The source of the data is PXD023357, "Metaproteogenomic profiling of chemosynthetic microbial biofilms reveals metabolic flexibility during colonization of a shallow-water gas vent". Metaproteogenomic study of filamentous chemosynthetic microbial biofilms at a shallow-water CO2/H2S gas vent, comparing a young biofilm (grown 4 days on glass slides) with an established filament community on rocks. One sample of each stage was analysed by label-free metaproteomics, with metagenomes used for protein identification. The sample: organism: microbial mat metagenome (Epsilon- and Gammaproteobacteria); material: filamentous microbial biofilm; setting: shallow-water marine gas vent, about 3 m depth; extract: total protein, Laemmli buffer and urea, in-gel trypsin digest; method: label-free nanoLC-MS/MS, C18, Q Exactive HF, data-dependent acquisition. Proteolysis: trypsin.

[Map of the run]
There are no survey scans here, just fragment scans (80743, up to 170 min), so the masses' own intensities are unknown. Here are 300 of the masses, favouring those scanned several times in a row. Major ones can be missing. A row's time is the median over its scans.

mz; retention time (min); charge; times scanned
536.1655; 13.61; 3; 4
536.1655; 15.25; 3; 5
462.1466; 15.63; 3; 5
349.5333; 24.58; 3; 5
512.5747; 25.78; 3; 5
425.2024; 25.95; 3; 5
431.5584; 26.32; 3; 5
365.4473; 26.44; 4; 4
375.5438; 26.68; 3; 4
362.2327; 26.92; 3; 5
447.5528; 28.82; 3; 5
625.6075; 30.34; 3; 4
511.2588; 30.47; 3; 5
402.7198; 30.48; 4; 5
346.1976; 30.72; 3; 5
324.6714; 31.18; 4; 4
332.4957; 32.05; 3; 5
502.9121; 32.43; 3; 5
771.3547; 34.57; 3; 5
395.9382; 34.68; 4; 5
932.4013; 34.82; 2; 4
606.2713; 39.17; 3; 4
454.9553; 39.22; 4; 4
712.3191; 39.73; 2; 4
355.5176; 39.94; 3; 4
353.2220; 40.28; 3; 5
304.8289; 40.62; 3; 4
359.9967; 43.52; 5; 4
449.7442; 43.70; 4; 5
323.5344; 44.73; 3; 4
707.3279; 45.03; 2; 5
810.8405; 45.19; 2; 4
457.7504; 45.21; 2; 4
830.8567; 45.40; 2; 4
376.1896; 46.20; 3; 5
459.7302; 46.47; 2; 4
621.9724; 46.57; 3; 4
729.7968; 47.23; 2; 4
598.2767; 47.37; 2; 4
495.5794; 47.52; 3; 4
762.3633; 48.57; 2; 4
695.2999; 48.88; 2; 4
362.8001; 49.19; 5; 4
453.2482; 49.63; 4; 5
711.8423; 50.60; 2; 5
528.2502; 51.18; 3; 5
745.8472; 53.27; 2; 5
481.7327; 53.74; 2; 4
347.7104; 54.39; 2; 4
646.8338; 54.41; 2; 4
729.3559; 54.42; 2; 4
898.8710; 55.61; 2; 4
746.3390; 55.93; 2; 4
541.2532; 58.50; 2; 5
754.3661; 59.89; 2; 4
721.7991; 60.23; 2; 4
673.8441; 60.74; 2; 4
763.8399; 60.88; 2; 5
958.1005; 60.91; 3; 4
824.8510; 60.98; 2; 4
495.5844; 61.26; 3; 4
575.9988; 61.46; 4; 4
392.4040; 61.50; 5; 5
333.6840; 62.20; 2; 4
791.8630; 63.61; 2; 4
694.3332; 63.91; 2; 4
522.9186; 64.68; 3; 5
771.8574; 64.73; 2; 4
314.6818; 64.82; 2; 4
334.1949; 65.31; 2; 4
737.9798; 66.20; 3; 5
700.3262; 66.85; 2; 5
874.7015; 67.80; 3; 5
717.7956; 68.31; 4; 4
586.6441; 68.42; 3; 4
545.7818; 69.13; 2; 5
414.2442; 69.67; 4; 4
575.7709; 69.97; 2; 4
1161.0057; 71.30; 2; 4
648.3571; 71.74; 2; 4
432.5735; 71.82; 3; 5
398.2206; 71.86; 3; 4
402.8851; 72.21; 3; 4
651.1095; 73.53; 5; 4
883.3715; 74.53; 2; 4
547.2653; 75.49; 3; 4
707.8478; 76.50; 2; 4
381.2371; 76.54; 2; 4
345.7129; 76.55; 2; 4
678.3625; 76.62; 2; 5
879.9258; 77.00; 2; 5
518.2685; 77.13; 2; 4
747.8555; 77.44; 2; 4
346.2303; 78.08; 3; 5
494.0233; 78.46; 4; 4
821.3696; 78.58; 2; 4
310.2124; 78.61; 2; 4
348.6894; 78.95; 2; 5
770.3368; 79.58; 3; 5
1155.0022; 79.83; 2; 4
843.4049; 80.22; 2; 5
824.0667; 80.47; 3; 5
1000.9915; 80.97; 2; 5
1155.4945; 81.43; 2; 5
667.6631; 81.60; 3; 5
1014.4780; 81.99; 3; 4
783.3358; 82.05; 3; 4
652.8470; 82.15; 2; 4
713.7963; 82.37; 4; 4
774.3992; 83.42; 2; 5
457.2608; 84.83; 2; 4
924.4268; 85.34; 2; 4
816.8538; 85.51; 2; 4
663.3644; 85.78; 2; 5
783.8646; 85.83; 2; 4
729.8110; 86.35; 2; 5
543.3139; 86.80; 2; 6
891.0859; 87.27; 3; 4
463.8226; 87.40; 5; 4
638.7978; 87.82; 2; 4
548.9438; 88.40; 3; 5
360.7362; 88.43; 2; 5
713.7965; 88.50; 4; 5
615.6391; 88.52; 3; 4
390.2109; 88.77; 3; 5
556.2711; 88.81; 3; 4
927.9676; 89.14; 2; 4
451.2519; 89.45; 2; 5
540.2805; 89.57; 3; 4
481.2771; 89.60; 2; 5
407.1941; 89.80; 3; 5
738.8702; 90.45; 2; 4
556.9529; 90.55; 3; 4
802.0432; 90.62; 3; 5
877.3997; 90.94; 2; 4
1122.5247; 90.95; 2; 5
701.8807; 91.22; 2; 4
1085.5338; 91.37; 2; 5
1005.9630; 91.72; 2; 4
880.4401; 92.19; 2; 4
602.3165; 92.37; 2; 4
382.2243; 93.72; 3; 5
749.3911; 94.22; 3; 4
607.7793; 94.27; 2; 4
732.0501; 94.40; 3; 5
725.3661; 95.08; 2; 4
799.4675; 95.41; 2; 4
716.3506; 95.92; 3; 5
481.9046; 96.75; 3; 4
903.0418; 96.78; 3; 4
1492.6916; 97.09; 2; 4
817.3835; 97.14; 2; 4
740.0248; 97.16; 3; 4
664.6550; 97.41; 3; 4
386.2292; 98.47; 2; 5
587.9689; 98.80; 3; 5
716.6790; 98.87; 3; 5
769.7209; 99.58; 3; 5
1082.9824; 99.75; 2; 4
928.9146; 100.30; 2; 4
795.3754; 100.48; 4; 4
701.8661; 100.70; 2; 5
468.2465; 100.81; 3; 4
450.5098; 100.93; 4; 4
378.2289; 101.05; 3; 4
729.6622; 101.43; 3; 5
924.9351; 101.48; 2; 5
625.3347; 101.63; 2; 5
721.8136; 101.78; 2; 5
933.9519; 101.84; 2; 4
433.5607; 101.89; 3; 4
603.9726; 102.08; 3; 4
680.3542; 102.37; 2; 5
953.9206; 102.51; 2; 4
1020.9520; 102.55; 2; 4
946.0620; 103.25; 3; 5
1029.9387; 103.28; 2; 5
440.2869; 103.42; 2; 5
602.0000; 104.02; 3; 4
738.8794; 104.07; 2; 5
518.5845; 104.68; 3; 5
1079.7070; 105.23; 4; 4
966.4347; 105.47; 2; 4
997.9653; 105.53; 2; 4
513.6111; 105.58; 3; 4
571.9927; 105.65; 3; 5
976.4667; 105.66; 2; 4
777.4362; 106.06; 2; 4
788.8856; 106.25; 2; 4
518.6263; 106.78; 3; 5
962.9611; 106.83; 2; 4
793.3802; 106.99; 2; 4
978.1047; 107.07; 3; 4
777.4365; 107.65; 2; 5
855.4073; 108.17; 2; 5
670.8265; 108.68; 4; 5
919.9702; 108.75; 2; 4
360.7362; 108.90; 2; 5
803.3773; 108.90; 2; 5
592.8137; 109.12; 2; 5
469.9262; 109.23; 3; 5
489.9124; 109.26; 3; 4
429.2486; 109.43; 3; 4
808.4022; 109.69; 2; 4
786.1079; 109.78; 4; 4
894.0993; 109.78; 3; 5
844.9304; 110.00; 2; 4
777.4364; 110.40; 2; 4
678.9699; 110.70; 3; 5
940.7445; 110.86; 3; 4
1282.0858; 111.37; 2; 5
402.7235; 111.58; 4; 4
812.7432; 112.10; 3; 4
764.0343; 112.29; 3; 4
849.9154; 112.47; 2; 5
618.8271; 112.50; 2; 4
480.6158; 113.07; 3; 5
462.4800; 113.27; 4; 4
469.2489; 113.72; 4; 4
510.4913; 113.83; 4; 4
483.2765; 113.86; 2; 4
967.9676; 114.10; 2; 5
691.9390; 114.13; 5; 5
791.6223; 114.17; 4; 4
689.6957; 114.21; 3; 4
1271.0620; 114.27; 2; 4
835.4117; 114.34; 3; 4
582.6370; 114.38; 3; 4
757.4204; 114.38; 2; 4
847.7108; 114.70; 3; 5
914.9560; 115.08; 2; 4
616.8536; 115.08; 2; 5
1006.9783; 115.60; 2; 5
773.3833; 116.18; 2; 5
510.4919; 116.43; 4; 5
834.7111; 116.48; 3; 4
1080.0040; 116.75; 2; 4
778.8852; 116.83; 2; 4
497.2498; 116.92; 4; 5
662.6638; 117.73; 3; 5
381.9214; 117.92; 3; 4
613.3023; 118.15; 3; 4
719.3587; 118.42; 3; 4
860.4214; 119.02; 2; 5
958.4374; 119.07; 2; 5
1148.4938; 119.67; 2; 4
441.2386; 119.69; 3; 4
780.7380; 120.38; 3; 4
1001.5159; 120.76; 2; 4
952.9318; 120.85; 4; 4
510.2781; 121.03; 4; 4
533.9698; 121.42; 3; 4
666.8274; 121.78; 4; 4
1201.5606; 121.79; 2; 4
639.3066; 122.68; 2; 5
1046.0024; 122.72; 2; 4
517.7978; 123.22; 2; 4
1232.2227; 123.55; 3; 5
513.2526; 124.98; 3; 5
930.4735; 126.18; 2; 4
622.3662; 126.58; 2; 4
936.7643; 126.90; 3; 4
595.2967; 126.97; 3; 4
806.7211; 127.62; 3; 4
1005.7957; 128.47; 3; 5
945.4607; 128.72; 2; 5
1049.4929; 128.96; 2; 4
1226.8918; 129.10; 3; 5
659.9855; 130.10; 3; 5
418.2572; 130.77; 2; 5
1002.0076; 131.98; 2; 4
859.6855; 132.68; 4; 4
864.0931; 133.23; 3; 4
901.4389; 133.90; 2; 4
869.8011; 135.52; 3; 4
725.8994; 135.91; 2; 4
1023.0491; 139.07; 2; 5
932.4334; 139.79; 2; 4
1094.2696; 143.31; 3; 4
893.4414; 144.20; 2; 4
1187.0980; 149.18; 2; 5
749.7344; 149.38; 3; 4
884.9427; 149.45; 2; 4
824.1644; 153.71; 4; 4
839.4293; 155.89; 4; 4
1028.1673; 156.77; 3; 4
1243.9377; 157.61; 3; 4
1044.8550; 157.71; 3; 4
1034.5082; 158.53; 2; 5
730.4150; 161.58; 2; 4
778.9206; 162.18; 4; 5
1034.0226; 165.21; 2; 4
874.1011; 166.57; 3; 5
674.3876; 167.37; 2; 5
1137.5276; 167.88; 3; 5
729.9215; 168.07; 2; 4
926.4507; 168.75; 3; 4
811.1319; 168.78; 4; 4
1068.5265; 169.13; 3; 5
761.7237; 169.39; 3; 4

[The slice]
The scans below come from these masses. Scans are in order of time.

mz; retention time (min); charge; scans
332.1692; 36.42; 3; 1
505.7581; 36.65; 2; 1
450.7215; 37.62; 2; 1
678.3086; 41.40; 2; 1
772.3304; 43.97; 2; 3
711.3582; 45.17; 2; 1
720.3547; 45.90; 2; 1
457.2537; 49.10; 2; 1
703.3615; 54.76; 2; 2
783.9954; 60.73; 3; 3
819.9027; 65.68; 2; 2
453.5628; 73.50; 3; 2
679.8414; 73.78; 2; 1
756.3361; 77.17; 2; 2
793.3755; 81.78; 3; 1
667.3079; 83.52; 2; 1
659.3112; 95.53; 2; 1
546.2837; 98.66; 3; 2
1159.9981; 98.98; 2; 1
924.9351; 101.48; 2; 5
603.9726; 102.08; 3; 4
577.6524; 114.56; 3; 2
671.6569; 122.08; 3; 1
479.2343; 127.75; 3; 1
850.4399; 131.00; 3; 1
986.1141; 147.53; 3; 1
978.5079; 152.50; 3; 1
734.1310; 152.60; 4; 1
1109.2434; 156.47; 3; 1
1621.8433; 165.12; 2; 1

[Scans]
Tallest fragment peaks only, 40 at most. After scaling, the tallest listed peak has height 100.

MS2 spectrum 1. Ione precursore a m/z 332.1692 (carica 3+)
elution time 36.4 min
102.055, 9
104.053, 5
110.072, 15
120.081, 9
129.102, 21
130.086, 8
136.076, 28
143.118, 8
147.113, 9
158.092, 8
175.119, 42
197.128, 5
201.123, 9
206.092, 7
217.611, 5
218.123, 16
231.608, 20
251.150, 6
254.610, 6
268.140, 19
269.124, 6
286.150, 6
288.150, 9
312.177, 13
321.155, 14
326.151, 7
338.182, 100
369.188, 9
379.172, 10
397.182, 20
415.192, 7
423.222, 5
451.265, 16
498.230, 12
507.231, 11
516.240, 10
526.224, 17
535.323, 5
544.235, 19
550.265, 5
Assignment: EREELYR
Match confidence: 0.98
Peak annotations:
| m/z | ion |
|---|---|
| 102.06 | a1 |
| 136.08 | imm. Y |
| 158.09 | y1-NH3 |
| 175.12 | y1 |
| 268.14 | b2-H2O |
| 269.12 | b2-NH3 |
| 286.15 | b2 |
| 321.16 | y2-NH3 |
| 338.18 | y2 |
| 397.18 | b3-H2O |
| 415.19 | b3 |
| 451.27 | y3 |
| 516.24 | a4 |
| 526.22 | b4-H2O |
| 544.24 | b4 |

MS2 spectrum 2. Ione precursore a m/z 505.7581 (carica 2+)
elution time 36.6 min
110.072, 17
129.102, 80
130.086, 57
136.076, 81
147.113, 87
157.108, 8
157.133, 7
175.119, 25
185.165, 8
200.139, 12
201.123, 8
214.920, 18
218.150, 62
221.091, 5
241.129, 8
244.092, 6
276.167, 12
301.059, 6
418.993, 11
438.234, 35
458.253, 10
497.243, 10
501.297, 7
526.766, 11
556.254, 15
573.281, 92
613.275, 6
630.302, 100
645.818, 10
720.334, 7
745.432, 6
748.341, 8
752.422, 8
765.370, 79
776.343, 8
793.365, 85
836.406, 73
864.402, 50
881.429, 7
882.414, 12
Assignment: RMVADGYAK
Match confidence: 0.99
Peak annotations:
| m/z | ion |
|---|---|
| 129.10 | y1-H2O |
| 130.09 | y1-NH3 |
| 136.08 | imm. Y |
| 147.11 | y1 |
| 200.14 | y2-H2O |
| 201.12 | y2-NH3 |
| 218.15 | y2 |
| 221.09 | int GY |
| 244.09 | int ADG |
| 438.23 | y4 |
| 458.25 | b4 |
| 497.24 | parent-NH3++ |
| 556.25 | b5-NH3 |
| 573.28 | b5 |
| 613.28 | b6-NH3 |
| 630.30 | b6 |
| 765.37 | a7 |
| 776.34 | b7-NH3 |
| 793.37 | b7 |
| 836.41 | a8 |
| 864.40 | b8 |

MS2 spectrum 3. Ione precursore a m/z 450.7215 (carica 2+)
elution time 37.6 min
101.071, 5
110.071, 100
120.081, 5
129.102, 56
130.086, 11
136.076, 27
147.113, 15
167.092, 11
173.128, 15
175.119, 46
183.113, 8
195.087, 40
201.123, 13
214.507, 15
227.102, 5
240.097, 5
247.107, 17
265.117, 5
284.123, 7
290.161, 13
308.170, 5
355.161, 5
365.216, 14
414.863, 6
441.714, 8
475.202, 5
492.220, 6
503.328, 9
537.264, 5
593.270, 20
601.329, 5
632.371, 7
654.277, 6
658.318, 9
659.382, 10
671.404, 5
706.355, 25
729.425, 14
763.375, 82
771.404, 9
Assignment: HGLTAMDR
Match confidence: 0.99
Peak annotations:
| m/z | ion |
|---|---|
| 110.07 | imm. H |
| 167.09 | a2 |
| 175.12 | y1 |
| 195.09 | b2 |
| 290.16 | b3-H2O |
| 308.17 | b3 |
| 441.71 | parent-H2O++ |
| 492.22 | y4 |
| 593.27 | y5 |
| 706.36 | y6 |
| 763.38 | y7 |

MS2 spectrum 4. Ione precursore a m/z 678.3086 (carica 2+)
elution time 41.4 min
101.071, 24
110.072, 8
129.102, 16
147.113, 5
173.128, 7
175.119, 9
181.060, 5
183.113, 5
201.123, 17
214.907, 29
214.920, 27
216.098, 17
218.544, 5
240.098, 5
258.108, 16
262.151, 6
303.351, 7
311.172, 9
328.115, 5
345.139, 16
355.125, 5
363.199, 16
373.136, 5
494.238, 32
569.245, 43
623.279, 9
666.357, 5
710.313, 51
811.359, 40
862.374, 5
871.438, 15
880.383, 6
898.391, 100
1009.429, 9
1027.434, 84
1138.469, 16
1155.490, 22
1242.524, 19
Assignment: none found

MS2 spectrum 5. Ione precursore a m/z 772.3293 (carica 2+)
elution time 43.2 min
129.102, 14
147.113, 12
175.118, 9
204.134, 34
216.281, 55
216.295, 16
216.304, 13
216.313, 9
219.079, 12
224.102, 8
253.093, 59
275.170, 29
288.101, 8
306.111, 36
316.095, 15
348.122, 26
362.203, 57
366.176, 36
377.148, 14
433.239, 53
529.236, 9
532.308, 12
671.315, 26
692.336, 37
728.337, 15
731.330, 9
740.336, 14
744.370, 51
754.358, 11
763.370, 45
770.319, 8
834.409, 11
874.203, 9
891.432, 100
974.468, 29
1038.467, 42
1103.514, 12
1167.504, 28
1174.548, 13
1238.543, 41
Assignment: ASM(ox)AEM(ox)GAAC(cam)VASAGK
Match confidence: 0.99
Peak annotations:
| m/z | ion |
|---|---|
| 129.10 | y1-H2O |
| 147.11 | y1 |
| 204.13 | y2 |
| 219.08 | int M(ox)A |
| 275.17 | y3 |
| 288.10 | b3-H2O |
| 306.11 | b3 |
| 348.12 | int M(ox)AE |
| 362.20 | y4 |
| 377.15 | b4 |
| 433.24 | y5 |
| 532.31 | y6 |
| 692.34 | y7 |
| 763.37 | y8 |
| 834.41 | y9 |
| 891.43 | y10 |
| 974.47 | y11-CH4SO |
| 1038.47 | y11 |
| 1103.51 | y12-CH4SO |
| 1167.50 | y12 |
| 1174.55 | y13-CH4SO |
| 1238.54 | y13 |

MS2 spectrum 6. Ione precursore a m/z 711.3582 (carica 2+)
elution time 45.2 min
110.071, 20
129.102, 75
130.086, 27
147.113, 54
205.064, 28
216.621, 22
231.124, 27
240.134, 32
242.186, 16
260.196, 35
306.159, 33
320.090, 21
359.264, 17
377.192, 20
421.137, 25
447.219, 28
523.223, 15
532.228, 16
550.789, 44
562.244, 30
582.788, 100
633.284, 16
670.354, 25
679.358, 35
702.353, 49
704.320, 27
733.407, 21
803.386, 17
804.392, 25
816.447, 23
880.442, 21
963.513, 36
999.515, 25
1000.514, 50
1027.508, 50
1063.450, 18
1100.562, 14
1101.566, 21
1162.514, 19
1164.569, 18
Assignment: EKHFM(ox)TGSEVLK
Match confidence: 0.99
Peak annotations:
| m/z | ion |
|---|---|
| 110.07 | imm. H |
| 129.10 | y1-H2O |
| 130.09 | y1-NH3 |
| 147.11 | y1 |
| 240.13 | b2-H2O |
| 242.19 | y2-H2O |
| 260.20 | y2 |
| 359.26 | y3 |
| 377.19 | b3-H2O |
| 523.22 | b9-H2O++ |
| 532.23 | b9++ |
| 550.79 | y10-CH4SO++ |
| 582.79 | y10++ |
| 679.36 | parent-CH4SO++ |
| 702.35 | parent-H2O++ |
| 733.41 | y7 |
| 816.45 | y8-CH4SO |
| 880.44 | y8 |
| 963.51 | y9-CH4SO |
| 1027.51 | y9 |
| 1063.45 | b9 |
| 1162.51 | b10 |
| 1164.57 | y10 |

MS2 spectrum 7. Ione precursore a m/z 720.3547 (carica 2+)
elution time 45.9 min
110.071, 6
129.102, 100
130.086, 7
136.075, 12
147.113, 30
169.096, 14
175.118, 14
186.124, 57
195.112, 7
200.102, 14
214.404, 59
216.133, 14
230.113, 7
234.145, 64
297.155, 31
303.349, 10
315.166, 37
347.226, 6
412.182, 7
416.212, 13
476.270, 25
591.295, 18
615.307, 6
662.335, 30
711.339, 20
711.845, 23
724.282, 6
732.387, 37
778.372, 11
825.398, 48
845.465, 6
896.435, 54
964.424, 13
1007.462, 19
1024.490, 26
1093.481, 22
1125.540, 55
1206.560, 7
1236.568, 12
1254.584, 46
Assignment: GKETQAYADEISK
Match confidence: 0.99
Peak annotations:
| m/z | ion |
|---|---|
| 129.10 | y1-H2O |
| 130.09 | y1-NH3 |
| 136.08 | imm. Y |
| 147.11 | y1 |
| 169.10 | b2-NH3 |
| 186.12 | b2 |
| 200.10 | int QA |
| 216.13 | y2-H2O |
| 230.11 | int TQ |
| 234.15 | y2 |
| 297.16 | b3-H2O |
| 315.17 | b3 |
| 347.23 | y3 |
| 416.21 | b4 |
| 476.27 | y4 |
| 591.30 | y5 |
| 615.31 | b6 |
| 662.34 | y6 |
| 711.85 | parent-NH3++ |
| 778.37 | b7 |
| 825.40 | y7 |
| 896.44 | y8 |
| 1007.46 | y9-NH3 |
| 1024.49 | y9 |
| 1093.48 | b10 |
| 1125.54 | y10 |
| 1206.56 | b11 |
| 1236.57 | y11-H2O |
| 1254.58 | y11 |

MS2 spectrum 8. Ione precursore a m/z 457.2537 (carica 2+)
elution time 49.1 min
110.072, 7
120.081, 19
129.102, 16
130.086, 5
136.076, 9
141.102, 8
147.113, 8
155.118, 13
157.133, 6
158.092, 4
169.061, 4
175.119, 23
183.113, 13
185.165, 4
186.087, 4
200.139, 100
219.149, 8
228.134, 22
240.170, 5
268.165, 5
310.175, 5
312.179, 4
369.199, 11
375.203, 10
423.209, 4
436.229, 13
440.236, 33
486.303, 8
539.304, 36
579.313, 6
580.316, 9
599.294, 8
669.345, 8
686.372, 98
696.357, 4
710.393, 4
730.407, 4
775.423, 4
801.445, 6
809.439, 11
Assignment: not identified

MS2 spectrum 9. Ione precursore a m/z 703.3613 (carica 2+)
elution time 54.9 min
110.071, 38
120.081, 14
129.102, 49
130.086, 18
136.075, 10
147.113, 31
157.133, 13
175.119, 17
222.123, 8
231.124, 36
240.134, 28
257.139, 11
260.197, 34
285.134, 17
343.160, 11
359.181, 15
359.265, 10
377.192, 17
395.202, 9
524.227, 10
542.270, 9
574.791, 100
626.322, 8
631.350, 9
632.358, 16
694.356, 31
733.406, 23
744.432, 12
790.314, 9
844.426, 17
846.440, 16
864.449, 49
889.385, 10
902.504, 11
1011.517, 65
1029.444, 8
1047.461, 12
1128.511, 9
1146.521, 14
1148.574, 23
Relative to scan 6, the neutral mass is about 15.99 Da lighter. Shared peaks include that scan's y1, y2, y3 and y7. Shifted by that mass, divided by the ion's charge: scan 6's b9 to 1047.46, b9++ to 524.23, b10 to 1146.52, y8 to 864.45, y9 to 1011.52.
Assignment: EKHFMTGSEVLK
Match confidence: 0.99
Peak annotations:
| m/z | ion |
|---|---|
| 110.07 | imm. H |
| 120.08 | imm. F |
| 129.10 | y1-H2O |
| 130.09 | y1-NH3 |
| 147.11 | y1 |
| 240.13 | b2-H2O |
| 257.14 | int HF-CO |
| 260.20 | y2 |
| 285.13 | int HF |
| 359.27 | y3 |
| 377.19 | b3-H2O |
| 395.20 | b3 |
| 524.23 | b9++ |
| 542.27 | b4 |
| 574.79 | y10++ |
| 632.36 | y6 |
| 694.36 | parent-H2O++ |
| 733.41 | y7 |
| 846.44 | y8-H2O |
| 864.45 | y8 |
| 1011.52 | y9 |
| 1029.44 | b9-H2O |
| 1047.46 | b9 |
| 1128.51 | b10-H2O |
| 1146.52 | b10 |
| 1148.57 | y10 |

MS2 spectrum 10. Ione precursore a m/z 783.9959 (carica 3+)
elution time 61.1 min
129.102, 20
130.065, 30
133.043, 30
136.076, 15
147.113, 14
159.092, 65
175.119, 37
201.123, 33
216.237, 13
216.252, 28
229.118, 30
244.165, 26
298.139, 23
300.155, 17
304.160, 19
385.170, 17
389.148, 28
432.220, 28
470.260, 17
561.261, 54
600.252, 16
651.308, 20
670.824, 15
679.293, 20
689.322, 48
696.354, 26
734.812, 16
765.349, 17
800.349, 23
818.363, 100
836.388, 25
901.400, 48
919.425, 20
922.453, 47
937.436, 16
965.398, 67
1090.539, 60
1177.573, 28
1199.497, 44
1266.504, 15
Assignment: IGEVHDGGATM(ox)DWM(ox)EQEQER
Match confidence: 0.99
Peak annotations:
| m/z | ion |
|---|---|
| 159.09 | imm. W |
| 175.12 | y1 |
| 201.12 | int EV-CO |
| 229.12 | int EV |
| 300.16 | b3 |
| 304.16 | y2 |
| 432.22 | y3 |
| 561.26 | y4 |
| 600.25 | b12++ |
| 651.31 | b6 |
| 689.32 | y5 |
| 765.35 | b8 |
| 800.35 | y6-H2O |
| 818.36 | y6 |
| 836.39 | b9 |
| 901.40 | y7-CH4SO |
| 919.43 | b10-H2O |
| 937.44 | b10 |
| 965.40 | y7 |
| 1199.50 | b12 |
| 1266.50 | y9 |

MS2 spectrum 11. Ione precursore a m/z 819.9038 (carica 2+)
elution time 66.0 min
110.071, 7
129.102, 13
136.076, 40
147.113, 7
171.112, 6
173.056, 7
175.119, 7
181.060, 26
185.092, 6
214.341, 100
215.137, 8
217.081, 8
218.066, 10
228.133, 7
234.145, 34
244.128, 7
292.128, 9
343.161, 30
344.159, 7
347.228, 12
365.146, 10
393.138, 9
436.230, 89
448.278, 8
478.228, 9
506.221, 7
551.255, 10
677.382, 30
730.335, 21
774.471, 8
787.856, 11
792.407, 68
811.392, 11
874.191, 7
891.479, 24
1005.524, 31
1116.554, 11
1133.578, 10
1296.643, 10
Assignment: LGGDYQNVNTETLSK
Match confidence: 0.99
Peak annotations:
| m/z | ion |
|---|---|
| 129.10 | y1-H2O |
| 136.08 | imm. Y |
| 147.11 | y1 |
| 171.11 | b2 |
| 173.06 | int GD |
| 215.14 | int TL |
| 228.13 | b3 |
| 234.15 | y2 |
| 292.13 | int YQ |
| 343.16 | b4 |
| 347.23 | y3 |
| 393.14 | int GGDY |
| 448.28 | y4 |
| 478.23 | a5 |
| 506.22 | b5 |
| 792.41 | y7 |
| 811.39 | parent-NH3++ |
| 891.48 | y8 |
| 1005.52 | y9 |
| 1116.55 | y10-NH3 |
| 1133.58 | y10 |
| 1296.64 | y11 |

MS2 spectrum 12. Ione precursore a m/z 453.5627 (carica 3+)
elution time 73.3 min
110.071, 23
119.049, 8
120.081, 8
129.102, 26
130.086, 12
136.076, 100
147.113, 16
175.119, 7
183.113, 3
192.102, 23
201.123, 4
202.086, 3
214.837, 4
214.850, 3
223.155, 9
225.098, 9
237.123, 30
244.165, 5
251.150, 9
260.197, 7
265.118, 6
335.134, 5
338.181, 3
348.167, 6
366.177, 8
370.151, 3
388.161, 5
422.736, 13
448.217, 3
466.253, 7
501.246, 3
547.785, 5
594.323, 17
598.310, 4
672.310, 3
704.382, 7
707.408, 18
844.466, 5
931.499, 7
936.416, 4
Assignment: YTYSHLGYNLK
Match confidence: 0.99
Peak annotations:
| m/z | ion |
|---|---|
| 110.07 | imm. H |
| 129.10 | y1-H2O |
| 130.09 | y1-NH3 |
| 136.08 | imm. Y |
| 147.11 | y1 |
| 223.16 | int HL-CO |
| 225.10 | int SH |
| 237.12 | a2 |
| 251.15 | int HL |
| 260.20 | y2 |
| 265.12 | b2 |
| 335.13 | int GYN |
| 338.18 | int SHL |
| 370.15 | int YSH-H2O |
| 388.16 | int YSH |
| 422.74 | y7++ |
| 448.22 | int LGYN |
| 466.25 | y8++ |
| 501.25 | int YSHL |
| 547.79 | y9++ |
| 594.32 | y5 |
| 598.31 | y10++ |
| 707.41 | y6 |
| 844.47 | y7 |
| 931.50 | y8 |

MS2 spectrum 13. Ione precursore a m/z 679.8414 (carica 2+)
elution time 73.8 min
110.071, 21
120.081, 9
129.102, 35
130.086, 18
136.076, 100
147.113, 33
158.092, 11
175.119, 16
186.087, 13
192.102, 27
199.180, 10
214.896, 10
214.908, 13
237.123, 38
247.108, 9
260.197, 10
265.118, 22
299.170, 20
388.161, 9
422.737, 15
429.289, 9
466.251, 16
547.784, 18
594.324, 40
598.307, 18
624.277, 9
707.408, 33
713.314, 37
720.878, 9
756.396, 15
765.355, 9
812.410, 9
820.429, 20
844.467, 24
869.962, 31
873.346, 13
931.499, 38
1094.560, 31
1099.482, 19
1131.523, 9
Same neutral mass as scan 12, at another charge and at about the same time. The peaks in common include scan 12's y5, y6, y7, y7++, y8, y8++, y9++ and y10++.
Assignment: YTYSHLGYNLK
Match confidence: 0.99
Peak annotations:
| m/z | ion |
|---|---|
| 110.07 | imm. H |
| 129.10 | y1-H2O |
| 130.09 | y1-NH3 |
| 136.08 | imm. Y |
| 147.11 | y1 |
| 237.12 | a2 |
| 247.11 | b2-H2O |
| 260.20 | y2 |
| 265.12 | b2 |
| 388.16 | int YSH |
| 422.74 | y7++ |
| 466.25 | y8++ |
| 547.78 | y9++ |
| 594.32 | y5 |
| 598.31 | y10++ |
| 707.41 | y6 |
| 765.36 | b6 |
| 844.47 | y7 |
| 931.50 | y8 |
| 1094.56 | y9 |
| 1099.48 | b9 |

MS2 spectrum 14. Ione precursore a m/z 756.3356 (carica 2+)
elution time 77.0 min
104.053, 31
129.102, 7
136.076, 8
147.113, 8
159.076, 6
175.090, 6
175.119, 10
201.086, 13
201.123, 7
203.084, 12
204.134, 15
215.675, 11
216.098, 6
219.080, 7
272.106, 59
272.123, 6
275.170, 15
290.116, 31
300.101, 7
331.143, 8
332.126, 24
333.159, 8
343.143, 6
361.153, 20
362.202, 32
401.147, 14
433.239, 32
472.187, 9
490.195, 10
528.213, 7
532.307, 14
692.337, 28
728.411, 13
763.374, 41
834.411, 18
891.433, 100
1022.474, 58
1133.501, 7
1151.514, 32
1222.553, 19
Compared with scan 5, this peptide measures about 31.99 Da lighter. Shared peaks include scan 5's y3, y4, y5, y6, y7, y8, y9 and y10.
Assignment: ASMAEMGAAC(cam)VASAGK
Match confidence: 0.99
Peak annotations:
| m/z | ion |
|---|---|
| 104.05 | imm. M |
| 129.10 | y1-H2O |
| 147.11 | y1 |
| 159.08 | b2 |
| 175.09 | int MA-CO |
| 201.09 | int AE |
| 203.08 | int MA |
| 204.13 | y2 |
| 216.10 | int SAG |
| 219.08 | int SM |
| 272.11 | b3-H2O |
| 275.17 | y3 |
| 290.12 | b3 |
| 331.14 | int AC(cam)V |
| 332.13 | int MAE |
| 333.16 | a4 |
| 343.14 | b4-H2O |
| 361.15 | b4 |
| 362.20 | y4 |
| 433.24 | y5 |
| 472.19 | b5-H2O |
| 490.20 | b5 |
| 532.31 | y6 |
| 692.34 | y7 |
| 763.37 | y8 |
| 834.41 | y9 |
| 891.43 | y10 |
| 1022.47 | y11 |
| 1133.50 | y12-H2O |
| 1151.51 | y12 |
| 1222.55 | y13 |

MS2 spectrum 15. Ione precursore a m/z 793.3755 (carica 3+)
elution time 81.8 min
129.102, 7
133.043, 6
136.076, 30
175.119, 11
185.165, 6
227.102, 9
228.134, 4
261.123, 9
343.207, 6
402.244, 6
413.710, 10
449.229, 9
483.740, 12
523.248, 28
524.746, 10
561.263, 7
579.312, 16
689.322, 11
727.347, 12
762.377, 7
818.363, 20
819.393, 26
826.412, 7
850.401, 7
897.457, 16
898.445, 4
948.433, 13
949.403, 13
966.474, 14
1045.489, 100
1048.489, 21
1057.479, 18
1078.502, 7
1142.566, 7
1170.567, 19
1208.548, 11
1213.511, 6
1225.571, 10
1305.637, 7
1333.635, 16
Assignment: no confident match

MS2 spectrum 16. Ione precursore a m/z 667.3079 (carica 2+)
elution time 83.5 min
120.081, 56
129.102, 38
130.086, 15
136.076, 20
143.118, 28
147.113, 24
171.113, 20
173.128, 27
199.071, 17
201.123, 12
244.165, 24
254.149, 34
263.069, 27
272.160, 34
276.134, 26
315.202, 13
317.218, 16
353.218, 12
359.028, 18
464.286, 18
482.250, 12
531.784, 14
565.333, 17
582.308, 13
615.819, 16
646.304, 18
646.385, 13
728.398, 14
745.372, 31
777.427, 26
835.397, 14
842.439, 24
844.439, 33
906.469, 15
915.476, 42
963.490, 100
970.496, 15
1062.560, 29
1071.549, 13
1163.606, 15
Assignment: M(ox)DTQNYTFGIK
Match confidence: 0.99
Peak annotations:
| m/z | ion |
|---|---|
| 120.08 | imm. F |
| 129.10 | y1-H2O |
| 130.09 | y1-NH3 |
| 136.08 | imm. Y |
| 147.11 | y1 |
| 199.07 | b2-CH4SO |
| 263.07 | b2 |
| 317.22 | y3 |
| 464.29 | y4 |
| 565.33 | y5 |
| 728.40 | y6 |
| 842.44 | y7 |
| 970.50 | y8 |
| 1071.55 | y9 |

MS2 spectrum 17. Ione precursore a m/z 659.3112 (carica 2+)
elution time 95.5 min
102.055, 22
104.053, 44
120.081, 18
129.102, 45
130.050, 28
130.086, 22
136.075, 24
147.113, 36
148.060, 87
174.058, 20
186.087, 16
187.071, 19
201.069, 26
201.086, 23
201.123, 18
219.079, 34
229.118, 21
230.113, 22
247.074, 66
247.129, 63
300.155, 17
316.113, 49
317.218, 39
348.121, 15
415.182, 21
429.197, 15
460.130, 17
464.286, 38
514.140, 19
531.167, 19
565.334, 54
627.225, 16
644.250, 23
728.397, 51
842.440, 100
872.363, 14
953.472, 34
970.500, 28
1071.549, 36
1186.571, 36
Compared with scan 16, the neutral mass is about 15.99 Da lighter. Recurring here: that scan's y1, y3, y4, y5, y6, y7, y8 and y9. Moved by the same mass: that scan's b2 to 247.07.
Assignment: MDTQNYTFGIK
Match confidence: 0.99
Peak annotations:
| m/z | ion |
|---|---|
| 104.05 | imm. M |
| 120.08 | imm. F |
| 129.10 | y1-H2O |
| 130.09 | y1-NH3 |
| 136.08 | imm. Y |
| 147.11 | y1 |
| 219.08 | a2 |
| 230.11 | int TQ |
| 247.07 | b2 |
| 317.22 | y3 |
| 348.12 | b3 |
| 464.29 | y4 |
| 565.33 | y5 |
| 728.40 | y6 |
| 842.44 | y7 |
| 953.47 | y8-NH3 |
| 970.50 | y8 |
| 1071.55 | y9 |
| 1186.57 | y10 |

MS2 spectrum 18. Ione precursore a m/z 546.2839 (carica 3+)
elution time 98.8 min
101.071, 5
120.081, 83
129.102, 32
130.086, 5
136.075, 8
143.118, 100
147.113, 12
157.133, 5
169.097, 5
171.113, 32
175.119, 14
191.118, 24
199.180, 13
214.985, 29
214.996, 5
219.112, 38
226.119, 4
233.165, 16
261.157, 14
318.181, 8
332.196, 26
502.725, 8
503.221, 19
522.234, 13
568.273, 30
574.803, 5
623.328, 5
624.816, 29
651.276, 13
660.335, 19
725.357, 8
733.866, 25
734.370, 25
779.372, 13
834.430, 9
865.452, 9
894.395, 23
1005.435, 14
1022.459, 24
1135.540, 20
Assignment: AVFALLQDKEC(cam)TNK
Match confidence: 0.99
Peak annotations:
| m/z | ion |
|---|---|
| 101.07 | imm. Q |
| 120.08 | imm. F |
| 129.10 | y1-H2O |
| 130.09 | y1-NH3 |
| 143.12 | a2 |
| 147.11 | y1 |
| 171.11 | b2 |
| 191.12 | int FA-CO |
| 219.11 | int FA |
| 261.16 | y2 |
| 318.18 | b3 |
| 332.20 | int FAL |
| 502.73 | y8-H2O++ |
| 503.22 | y8-NH3++ |
| 522.23 | y4 |
| 568.27 | y9++ |
| 624.82 | y10++ |
| 651.28 | y5 |
| 660.34 | y11++ |
| 725.36 | y12-NH3++ |
| 733.87 | y12++ |
| 734.37 | y12++ iso1 |
| 779.37 | y6 |
| 894.40 | y7 |
| 1005.44 | y8-NH3 |
| 1022.46 | y8 |
| 1135.54 | y9 |

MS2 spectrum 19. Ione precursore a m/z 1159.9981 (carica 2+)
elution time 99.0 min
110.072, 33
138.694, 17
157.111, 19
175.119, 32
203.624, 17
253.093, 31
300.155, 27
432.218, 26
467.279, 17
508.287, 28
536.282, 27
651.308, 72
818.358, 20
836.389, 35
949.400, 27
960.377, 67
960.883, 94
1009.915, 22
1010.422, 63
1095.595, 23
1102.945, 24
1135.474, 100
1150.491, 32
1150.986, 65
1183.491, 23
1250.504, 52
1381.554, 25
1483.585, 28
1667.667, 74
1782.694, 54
Assignment: IGEVHDGGATMDWMEQEQER with an M+1 precursor
Match confidence: 0.99
Peak annotations:
| m/z | ion |
|---|---|
| 110.07 | imm. H |
| 175.12 | y1 |
| 253.09 | int HD |
| 300.16 | b3 |
| 432.22 | y3 |
| 508.29 | a5 |
| 536.28 | b5 |
| 651.31 | b6 |
| 818.36 | y6 |
| 836.39 | b9 |
| 949.40 | y7 |
| 960.38 | y16++ |
| 960.88 | y16++ iso1 |
| 1009.92 | y17++ |
| 1010.42 | y17++ iso1 |
| 1102.95 | y19++ |
| 1135.47 | y8 |
| 1150.49 | parent-H2O++ |
| 1150.99 | parent-NH3++ |
| 1183.49 | b12 |
| 1250.50 | y9 |
| 1381.55 | y10 |
| 1667.67 | y14 |
| 1782.69 | y15 |

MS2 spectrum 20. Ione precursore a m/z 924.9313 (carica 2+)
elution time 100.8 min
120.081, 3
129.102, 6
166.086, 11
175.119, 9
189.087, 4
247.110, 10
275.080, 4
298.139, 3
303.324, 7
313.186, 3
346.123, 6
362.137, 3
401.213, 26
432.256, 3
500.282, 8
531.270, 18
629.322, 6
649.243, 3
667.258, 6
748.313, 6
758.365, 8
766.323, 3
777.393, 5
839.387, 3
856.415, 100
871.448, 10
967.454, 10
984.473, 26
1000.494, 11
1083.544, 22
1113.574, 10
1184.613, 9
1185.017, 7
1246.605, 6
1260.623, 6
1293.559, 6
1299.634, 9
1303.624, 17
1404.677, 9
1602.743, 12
Assignment: VM(ox)DSTDALELES(fo)IPER
Match confidence: 0.90
Peak annotations:
| m/z | ion |
|---|---|
| 175.12 | y1 |
| 247.11 | b2 |
| 298.14 | b3-CH4SO |
| 362.14 | b3 |
| 401.21 | y3 |
| 629.32 | y5 |
| 758.37 | y6 |
| 871.45 | y7 |
| 1000.49 | y8 |
| 1113.57 | y9 |
| 1184.61 | y10 |
| 1299.63 | y11 |
| 1602.74 | y14 |
Likely interfering peptide: VTDETGYVQPPMPQMR, charge 2, m/z 924.93; its peaks: y4 531.27, b7 766.32, y7 856.42, y8 984.47, y9 1083.54, y10 1246.61, y11 1303.62, y12 1404.68

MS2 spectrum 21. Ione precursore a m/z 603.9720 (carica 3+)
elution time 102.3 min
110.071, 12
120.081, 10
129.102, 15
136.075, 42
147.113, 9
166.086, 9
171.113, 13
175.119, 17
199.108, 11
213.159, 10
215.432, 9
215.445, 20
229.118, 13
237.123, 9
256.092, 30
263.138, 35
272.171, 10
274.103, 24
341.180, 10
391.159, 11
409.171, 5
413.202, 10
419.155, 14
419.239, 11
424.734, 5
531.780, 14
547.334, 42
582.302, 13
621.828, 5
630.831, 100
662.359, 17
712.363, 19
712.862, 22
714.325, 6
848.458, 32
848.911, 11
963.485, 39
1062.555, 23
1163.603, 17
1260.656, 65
Assignment: LN(deam)GTYPTVDSVDKFPR
Match confidence: 0.90
Peak annotations:
| m/z | ion |
|---|---|
| 120.08 | imm. F |
| 136.08 | imm. Y |
| 171.11 | int PT-CO |
| 175.12 | y1 |
| 199.11 | int PT |
| 229.12 | b2 |
| 256.09 | int N(deam)GT-H2O |
| 272.17 | y2 |
| 274.10 | int N(deam)GT |
| 413.20 | int PTVD |
| 419.24 | y3 |
| 424.73 | y7++ |
| 531.78 | y9++ |
| 547.33 | y4 |
| 582.30 | y10++ |
| 621.83 | y11-H2O++ |
| 630.83 | y11++ |
| 662.36 | y5 |
| 712.36 | y12++ |
| 712.86 | y12++ iso1 |
| 848.46 | y7 |
| 848.91 | y15++ |
| 963.49 | y8 |
| 1062.56 | y9 |
| 1163.60 | y10 |
| 1260.66 | y11 |

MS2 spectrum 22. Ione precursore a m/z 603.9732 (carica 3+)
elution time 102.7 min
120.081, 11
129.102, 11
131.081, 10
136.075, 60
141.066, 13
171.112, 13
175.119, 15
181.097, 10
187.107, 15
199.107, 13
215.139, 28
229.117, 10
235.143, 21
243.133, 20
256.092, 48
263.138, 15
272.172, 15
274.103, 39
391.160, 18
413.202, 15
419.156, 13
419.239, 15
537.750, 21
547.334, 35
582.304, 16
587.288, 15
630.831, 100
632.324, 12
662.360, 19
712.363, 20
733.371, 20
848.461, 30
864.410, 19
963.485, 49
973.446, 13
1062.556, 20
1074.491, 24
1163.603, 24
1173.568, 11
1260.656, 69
The same precursor as scan 21 and at about the same time. Recurring here: that scan's y7, y8, y9, y10, y10++, y11, y11++ and y12++.
Assignment: LN(deam)GTYPTVDSVDKFPR
Match confidence: 0.98
Peak annotations:
| m/z | ion |
|---|---|
| 120.08 | imm. F |
| 136.08 | imm. Y |
| 171.11 | int PT-CO |
| 175.12 | y1 |
| 181.10 | int PT-H2O |
| 187.11 | int SV |
| 199.11 | int PT |
| 229.12 | b2 |
| 256.09 | int N(deam)GT-H2O |
| 272.17 | y2 |
| 274.10 | int N(deam)GT |
| 413.20 | int PTVD |
| 419.24 | y3 |
| 547.33 | y4 |
| 582.30 | y10++ |
| 630.83 | y11++ |
| 662.36 | y5 |
| 712.36 | y12++ |
| 848.46 | y7 |
| 963.49 | y8 |
| 1062.56 | y9 |
| 1163.60 | y10 |
| 1260.66 | y11 |

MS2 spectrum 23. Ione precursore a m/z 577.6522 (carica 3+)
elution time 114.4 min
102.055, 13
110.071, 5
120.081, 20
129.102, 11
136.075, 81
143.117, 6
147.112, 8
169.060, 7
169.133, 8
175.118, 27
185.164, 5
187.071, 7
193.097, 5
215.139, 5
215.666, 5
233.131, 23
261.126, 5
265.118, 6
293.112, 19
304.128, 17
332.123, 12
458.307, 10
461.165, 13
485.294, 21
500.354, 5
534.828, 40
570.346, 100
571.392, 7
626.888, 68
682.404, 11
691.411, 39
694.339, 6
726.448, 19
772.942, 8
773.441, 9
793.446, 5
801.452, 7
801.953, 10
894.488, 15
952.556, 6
Assignment: EGYELAVSRPEVIIR
Match confidence: 0.99
Peak annotations:
| m/z | ion |
|---|---|
| 102.06 | a1 |
| 136.08 | imm. Y |
| 169.06 | b2-H2O |
| 175.12 | y1 |
| 187.07 | b2 |
| 265.12 | int YE-CO |
| 293.11 | int YE |
| 332.12 | b3-H2O |
| 461.17 | b4-H2O |
| 485.29 | y8++ |
| 500.35 | y4 |
| 534.83 | y9++ |
| 570.35 | y10++ |
| 626.89 | y11++ |
| 682.40 | y12-H2O++ |
| 691.41 | y12++ |
| 726.45 | y6 |
| 772.94 | y13++ |
| 773.44 | y13++ iso1 |
| 801.45 | y14++ |
| 801.95 | y14++ iso1 |
| 952.56 | y8-NH3 |

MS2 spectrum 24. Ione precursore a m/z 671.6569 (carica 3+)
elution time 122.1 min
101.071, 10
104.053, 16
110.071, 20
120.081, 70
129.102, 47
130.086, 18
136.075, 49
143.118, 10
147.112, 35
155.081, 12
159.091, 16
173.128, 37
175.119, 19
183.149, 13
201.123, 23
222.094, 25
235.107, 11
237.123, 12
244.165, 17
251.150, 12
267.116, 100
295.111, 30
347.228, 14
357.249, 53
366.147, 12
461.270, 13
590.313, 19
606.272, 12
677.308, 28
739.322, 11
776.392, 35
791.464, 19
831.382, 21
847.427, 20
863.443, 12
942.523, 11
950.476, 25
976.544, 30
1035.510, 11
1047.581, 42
Assignment: KMM(ox)AQAPGFSTAWENSLK
Match confidence: 0.60
Other contenders: KM(ox)MAQAPGFSTAWENSLK (0.40)
Too few site-determining ions to place the modification firmly.
Peak annotations for the leading candidate:
| m/z | ion |
|---|---|
| 101.07 | imm. Q |
| 104.05 | imm. M |
| 120.08 | imm. F |
| 129.10 | y1-H2O |
| 130.09 | y1-NH3 |
| 147.11 | y1 |
| 159.09 | imm. W |
| 347.23 | y3 |
| 461.27 | y4 |
| 590.31 | y5 |
| 606.27 | b5 |
| 677.31 | b6 |
| 776.39 | y6 |
| 831.38 | b8 |
| 847.43 | y7 |
| 1035.51 | y9 |

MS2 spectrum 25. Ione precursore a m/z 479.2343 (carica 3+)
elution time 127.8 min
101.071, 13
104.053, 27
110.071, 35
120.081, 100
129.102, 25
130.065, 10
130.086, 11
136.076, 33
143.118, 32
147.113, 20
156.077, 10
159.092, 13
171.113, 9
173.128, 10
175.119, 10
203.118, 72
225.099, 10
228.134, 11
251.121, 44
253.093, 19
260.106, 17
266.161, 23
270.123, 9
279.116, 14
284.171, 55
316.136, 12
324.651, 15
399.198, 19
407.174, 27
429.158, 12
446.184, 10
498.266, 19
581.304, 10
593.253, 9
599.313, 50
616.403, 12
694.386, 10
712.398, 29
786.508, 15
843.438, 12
Assignment: FMQWMLTVDHK
Match confidence: 0.99
Peak annotations:
| m/z | ion |
|---|---|
| 101.07 | imm. Q |
| 104.05 | imm. M |
| 110.07 | imm. H |
| 120.08 | imm. F |
| 129.10 | y1-H2O |
| 130.09 | y1-NH3 |
| 147.11 | y1 |
| 159.09 | imm. W |
| 225.10 | int DH-CO |
| 251.12 | a2 |
| 253.09 | int DH |
| 260.11 | int MQ |
| 266.16 | y2-H2O |
| 279.12 | b2 |
| 284.17 | y2 |
| 399.20 | y3 |
| 407.17 | b3 |
| 446.18 | int MQW |
| 498.27 | y4 |
| 581.30 | y5-H2O |
| 593.25 | b4 |
| 599.31 | y5 |
| 694.39 | y6-H2O |
| 712.40 | y6 |
| 843.44 | y7 |

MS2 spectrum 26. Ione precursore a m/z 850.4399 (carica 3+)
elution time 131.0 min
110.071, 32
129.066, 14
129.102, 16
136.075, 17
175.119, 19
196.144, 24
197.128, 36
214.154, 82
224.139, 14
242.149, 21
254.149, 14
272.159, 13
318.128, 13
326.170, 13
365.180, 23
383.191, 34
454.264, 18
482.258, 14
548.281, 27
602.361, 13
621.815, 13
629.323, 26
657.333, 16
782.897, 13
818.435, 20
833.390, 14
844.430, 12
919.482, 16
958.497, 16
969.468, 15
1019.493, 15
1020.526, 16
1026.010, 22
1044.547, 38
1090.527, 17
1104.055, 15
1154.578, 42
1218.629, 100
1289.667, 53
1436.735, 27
Assignment: no reliable match

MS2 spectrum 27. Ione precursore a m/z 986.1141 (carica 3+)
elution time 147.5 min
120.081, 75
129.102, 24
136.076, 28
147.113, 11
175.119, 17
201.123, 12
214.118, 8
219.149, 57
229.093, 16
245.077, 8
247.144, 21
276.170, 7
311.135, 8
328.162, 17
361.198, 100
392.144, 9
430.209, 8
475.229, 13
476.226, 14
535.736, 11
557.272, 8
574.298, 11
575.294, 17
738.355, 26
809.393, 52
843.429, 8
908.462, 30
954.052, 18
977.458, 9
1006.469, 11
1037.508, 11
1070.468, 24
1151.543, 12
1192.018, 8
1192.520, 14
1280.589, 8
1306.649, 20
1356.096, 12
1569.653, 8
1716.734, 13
Assignment: FVNNVDEFFKFC(cam)EENEVAYVDWR
Match confidence: 0.99
Peak annotations:
| m/z | ion |
|---|---|
| 120.08 | imm. F |
| 136.08 | imm. Y |
| 175.12 | y1 |
| 214.12 | int VN |
| 219.15 | a2 |
| 229.09 | int NN |
| 245.08 | int DE |
| 247.14 | b2 |
| 276.17 | int FK |
| 328.16 | int VNN |
| 361.20 | y2 |
| 392.14 | int DEF |
| 475.23 | b4 |
| 476.23 | y3 |
| 557.27 | b5-NH3 |
| 574.30 | b5 |
| 575.29 | y4 |
| 738.36 | y5 |
| 809.39 | y6 |
| 908.46 | y7 |
| 1037.51 | y8 |
| 1151.54 | y9 |
| 1192.02 | y18++ |
| 1192.52 | y18++ iso1 |
| 1280.59 | y10 |
| 1569.65 | y12 |
| 1716.73 | y13 |

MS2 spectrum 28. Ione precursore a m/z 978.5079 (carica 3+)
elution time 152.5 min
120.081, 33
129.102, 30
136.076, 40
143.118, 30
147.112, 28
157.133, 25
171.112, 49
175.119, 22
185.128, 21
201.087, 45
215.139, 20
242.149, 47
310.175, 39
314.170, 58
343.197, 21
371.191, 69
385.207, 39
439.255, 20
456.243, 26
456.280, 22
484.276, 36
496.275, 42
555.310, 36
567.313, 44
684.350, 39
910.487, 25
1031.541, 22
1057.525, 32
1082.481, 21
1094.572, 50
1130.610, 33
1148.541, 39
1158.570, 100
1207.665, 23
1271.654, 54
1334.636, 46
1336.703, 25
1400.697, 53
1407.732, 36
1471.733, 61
Assignment: ALFDEVKEVVVEQLSVNADEVKEESK
Match confidence: 0.60
Other contenders: something else (0.40)
Peak annotations:
| m/z | ion |
|---|---|
| 120.08 | imm. F |
| 129.10 | y1-H2O |
| 147.11 | y1 |
| 157.13 | a2 |
| 185.13 | b2 |
| 1031.54 | b9 |
| 1057.53 | y19-NH3++ |
| 1130.61 | b10 |
| 1148.54 | y10 |
| 1334.64 | y12 |

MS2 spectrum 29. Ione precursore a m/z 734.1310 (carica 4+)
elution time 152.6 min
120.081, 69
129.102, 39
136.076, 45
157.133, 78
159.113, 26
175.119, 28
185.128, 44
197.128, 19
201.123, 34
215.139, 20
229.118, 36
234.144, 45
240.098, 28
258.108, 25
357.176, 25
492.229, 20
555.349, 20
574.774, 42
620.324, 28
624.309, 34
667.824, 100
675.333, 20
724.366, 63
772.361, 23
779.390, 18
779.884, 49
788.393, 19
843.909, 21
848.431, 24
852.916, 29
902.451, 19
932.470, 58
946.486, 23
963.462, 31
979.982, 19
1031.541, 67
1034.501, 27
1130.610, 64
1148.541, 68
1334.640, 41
Assignment: ALFDEVKEVVVEQLSVNADEVKEESK
Match confidence: 0.99
Peak annotations:
| m/z | ion |
|---|---|
| 120.08 | imm. F |
| 129.10 | y1-H2O |
| 157.13 | a2 |
| 185.13 | b2 |
| 201.12 | int LS |
| 229.12 | int EV |
| 234.14 | y2 |
| 240.10 | int EQ-H2O |
| 258.11 | int EQ |
| 357.18 | int VEQ |
| 492.23 | y4 |
| 574.77 | y10++ |
| 620.32 | y5 |
| 624.31 | y11++ |
| 667.82 | y12++ |
| 675.33 | b6 |
| 724.37 | y13++ |
| 779.39 | y14-H2O++ |
| 779.88 | y14-NH3++ |
| 788.39 | y14++ |
| 843.91 | y15-H2O++ |
| 848.43 | y7 |
| 852.92 | y15++ |
| 902.45 | y16++ |
| 932.47 | b8 |
| 963.46 | y8 |
| 1031.54 | b9 |
| 1034.50 | y9 |
| 1130.61 | b10 |
| 1148.54 | y10 |
| 1334.64 | y12 |

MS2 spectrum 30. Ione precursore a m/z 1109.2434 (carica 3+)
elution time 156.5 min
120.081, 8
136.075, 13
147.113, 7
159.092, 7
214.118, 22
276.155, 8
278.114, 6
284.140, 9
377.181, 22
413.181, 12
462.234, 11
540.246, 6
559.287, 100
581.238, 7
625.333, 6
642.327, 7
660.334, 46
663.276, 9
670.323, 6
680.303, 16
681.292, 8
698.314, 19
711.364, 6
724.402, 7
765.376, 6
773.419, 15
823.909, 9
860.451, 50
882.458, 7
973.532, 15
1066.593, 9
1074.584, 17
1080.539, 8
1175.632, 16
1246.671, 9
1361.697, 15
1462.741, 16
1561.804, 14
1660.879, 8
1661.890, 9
Assignment: VDYYGTPTALNQVGSVVVTDATTISITPWEK
Match confidence: 0.90
Peak annotations:
| m/z | ion |
|---|---|
| 136.08 | imm. Y |
| 147.11 | y1 |
| 159.09 | imm. W |
| 276.16 | y2 |
| 284.14 | int PW |
| 413.18 | int PWE |
| 462.23 | y3 |
| 559.29 | y4 |
| 625.33 | int PTALNQ |
| 642.33 | y5-H2O |
| 660.33 | y5 |
| 681.29 | b6-H2O |
| 773.42 | y6 |
| 860.45 | y7 |
| 973.53 | y8 |
| 1074.58 | y9 |
| 1175.63 | y10 |
| 1246.67 | y11 |
| 1361.70 | y12 |
| 1462.74 | y13 |
| 1561.80 | y14 |
| 1660.88 | y15 |
| 1661.89 | y15 iso1 |

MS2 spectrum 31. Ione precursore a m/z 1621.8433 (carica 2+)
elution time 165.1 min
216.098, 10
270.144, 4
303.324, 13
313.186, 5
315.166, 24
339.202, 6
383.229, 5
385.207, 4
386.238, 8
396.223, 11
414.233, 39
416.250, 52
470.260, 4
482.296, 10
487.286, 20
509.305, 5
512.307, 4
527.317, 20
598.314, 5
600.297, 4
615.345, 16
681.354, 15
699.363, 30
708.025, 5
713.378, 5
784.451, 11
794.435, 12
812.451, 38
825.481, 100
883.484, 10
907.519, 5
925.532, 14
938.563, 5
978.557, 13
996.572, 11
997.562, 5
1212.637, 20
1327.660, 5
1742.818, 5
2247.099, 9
Assignment: TGGVVIGDIIAPIFFNTAEDGGC(cam)IPIQAPTAK
Match confidence: 0.99
Peak annotations:
| m/z | ion |
|---|---|
| 216.10 | b3 |
| 270.14 | int APT |
| 313.19 | int IQA |
| 315.17 | b4 |
| 339.20 | int PIQ |
| 385.21 | int VIGD |
| 386.24 | a5 |
| 396.22 | b5-H2O |
| 414.23 | b5 |
| 416.25 | y4 |
| 470.26 | y5-NH3 |
| 487.29 | y5 |
| 509.31 | b6-H2O |
| 527.32 | b6 |
| 598.31 | y6-NH3 |
| 615.35 | y6 |
| 681.35 | b8-H2O |
| 699.36 | b8 |
| 784.45 | a9 |
| 794.44 | b9-H2O |
| 812.45 | b9 |
| 825.48 | y8 |
| 907.52 | b10-H2O |
| 925.53 | b10 |
| 938.56 | y9 |
| 978.56 | b11-H2O |
| 996.57 | b11 |
| 1212.64 | y12 |
| 1327.66 | y13 |
| 1742.82 | y17 |
| 2247.10 | y21 |

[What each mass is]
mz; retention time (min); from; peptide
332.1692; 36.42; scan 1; EREELYR
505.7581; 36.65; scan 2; RMVADGYAK
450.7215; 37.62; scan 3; HGLTAMDR
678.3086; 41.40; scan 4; unlabelled
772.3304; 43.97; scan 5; ASM(ox)AEM(ox)GAAC(cam)VASAGK
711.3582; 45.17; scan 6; EKHFM(ox)TGSEVLK
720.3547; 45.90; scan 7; GKETQAYADEISK
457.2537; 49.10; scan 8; unlabelled
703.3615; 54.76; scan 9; EKHFMTGSEVLK
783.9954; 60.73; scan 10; IGEVHDGGATM(ox)DWM(ox)EQEQER
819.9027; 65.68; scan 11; LGGDYQNVNTETLSK
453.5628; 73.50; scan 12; YTYSHLGYNLK
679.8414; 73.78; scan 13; YTYSHLGYNLK
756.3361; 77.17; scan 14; ASMAEMGAAC(cam)VASAGK
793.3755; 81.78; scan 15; unlabelled
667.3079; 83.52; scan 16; M(ox)DTQNYTFGIK
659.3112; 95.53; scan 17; MDTQNYTFGIK
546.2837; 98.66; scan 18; AVFALLQDKEC(cam)TNK
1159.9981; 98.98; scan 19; IGEVHDGGATMDWMEQEQER with an M+1 precursor
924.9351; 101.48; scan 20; VM(ox)DSTDALELES(fo)IPER
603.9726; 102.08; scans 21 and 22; LN(deam)GTYPTVDSVDKFPR
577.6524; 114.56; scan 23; EGYELAVSRPEVIIR
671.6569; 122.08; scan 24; KMM(ox)AQAPGFSTAWENSLK (site uncertain)
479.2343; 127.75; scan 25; FMQWMLTVDHK
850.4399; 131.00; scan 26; unlabelled
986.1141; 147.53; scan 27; FVNNVDEFFKFC(cam)EENEVAYVDWR
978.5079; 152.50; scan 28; ALFDEVKEVVVEQLSVNADEVKEESK (uncertain)
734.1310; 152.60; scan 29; ALFDEVKEVVVEQLSVNADEVKEESK
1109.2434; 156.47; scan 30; VDYYGTPTALNQVGSVVVTDATTISITPWEK
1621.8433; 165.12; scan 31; TGGVVIGDIIAPIFFNTAEDGGC(cam)IPIQAPTAK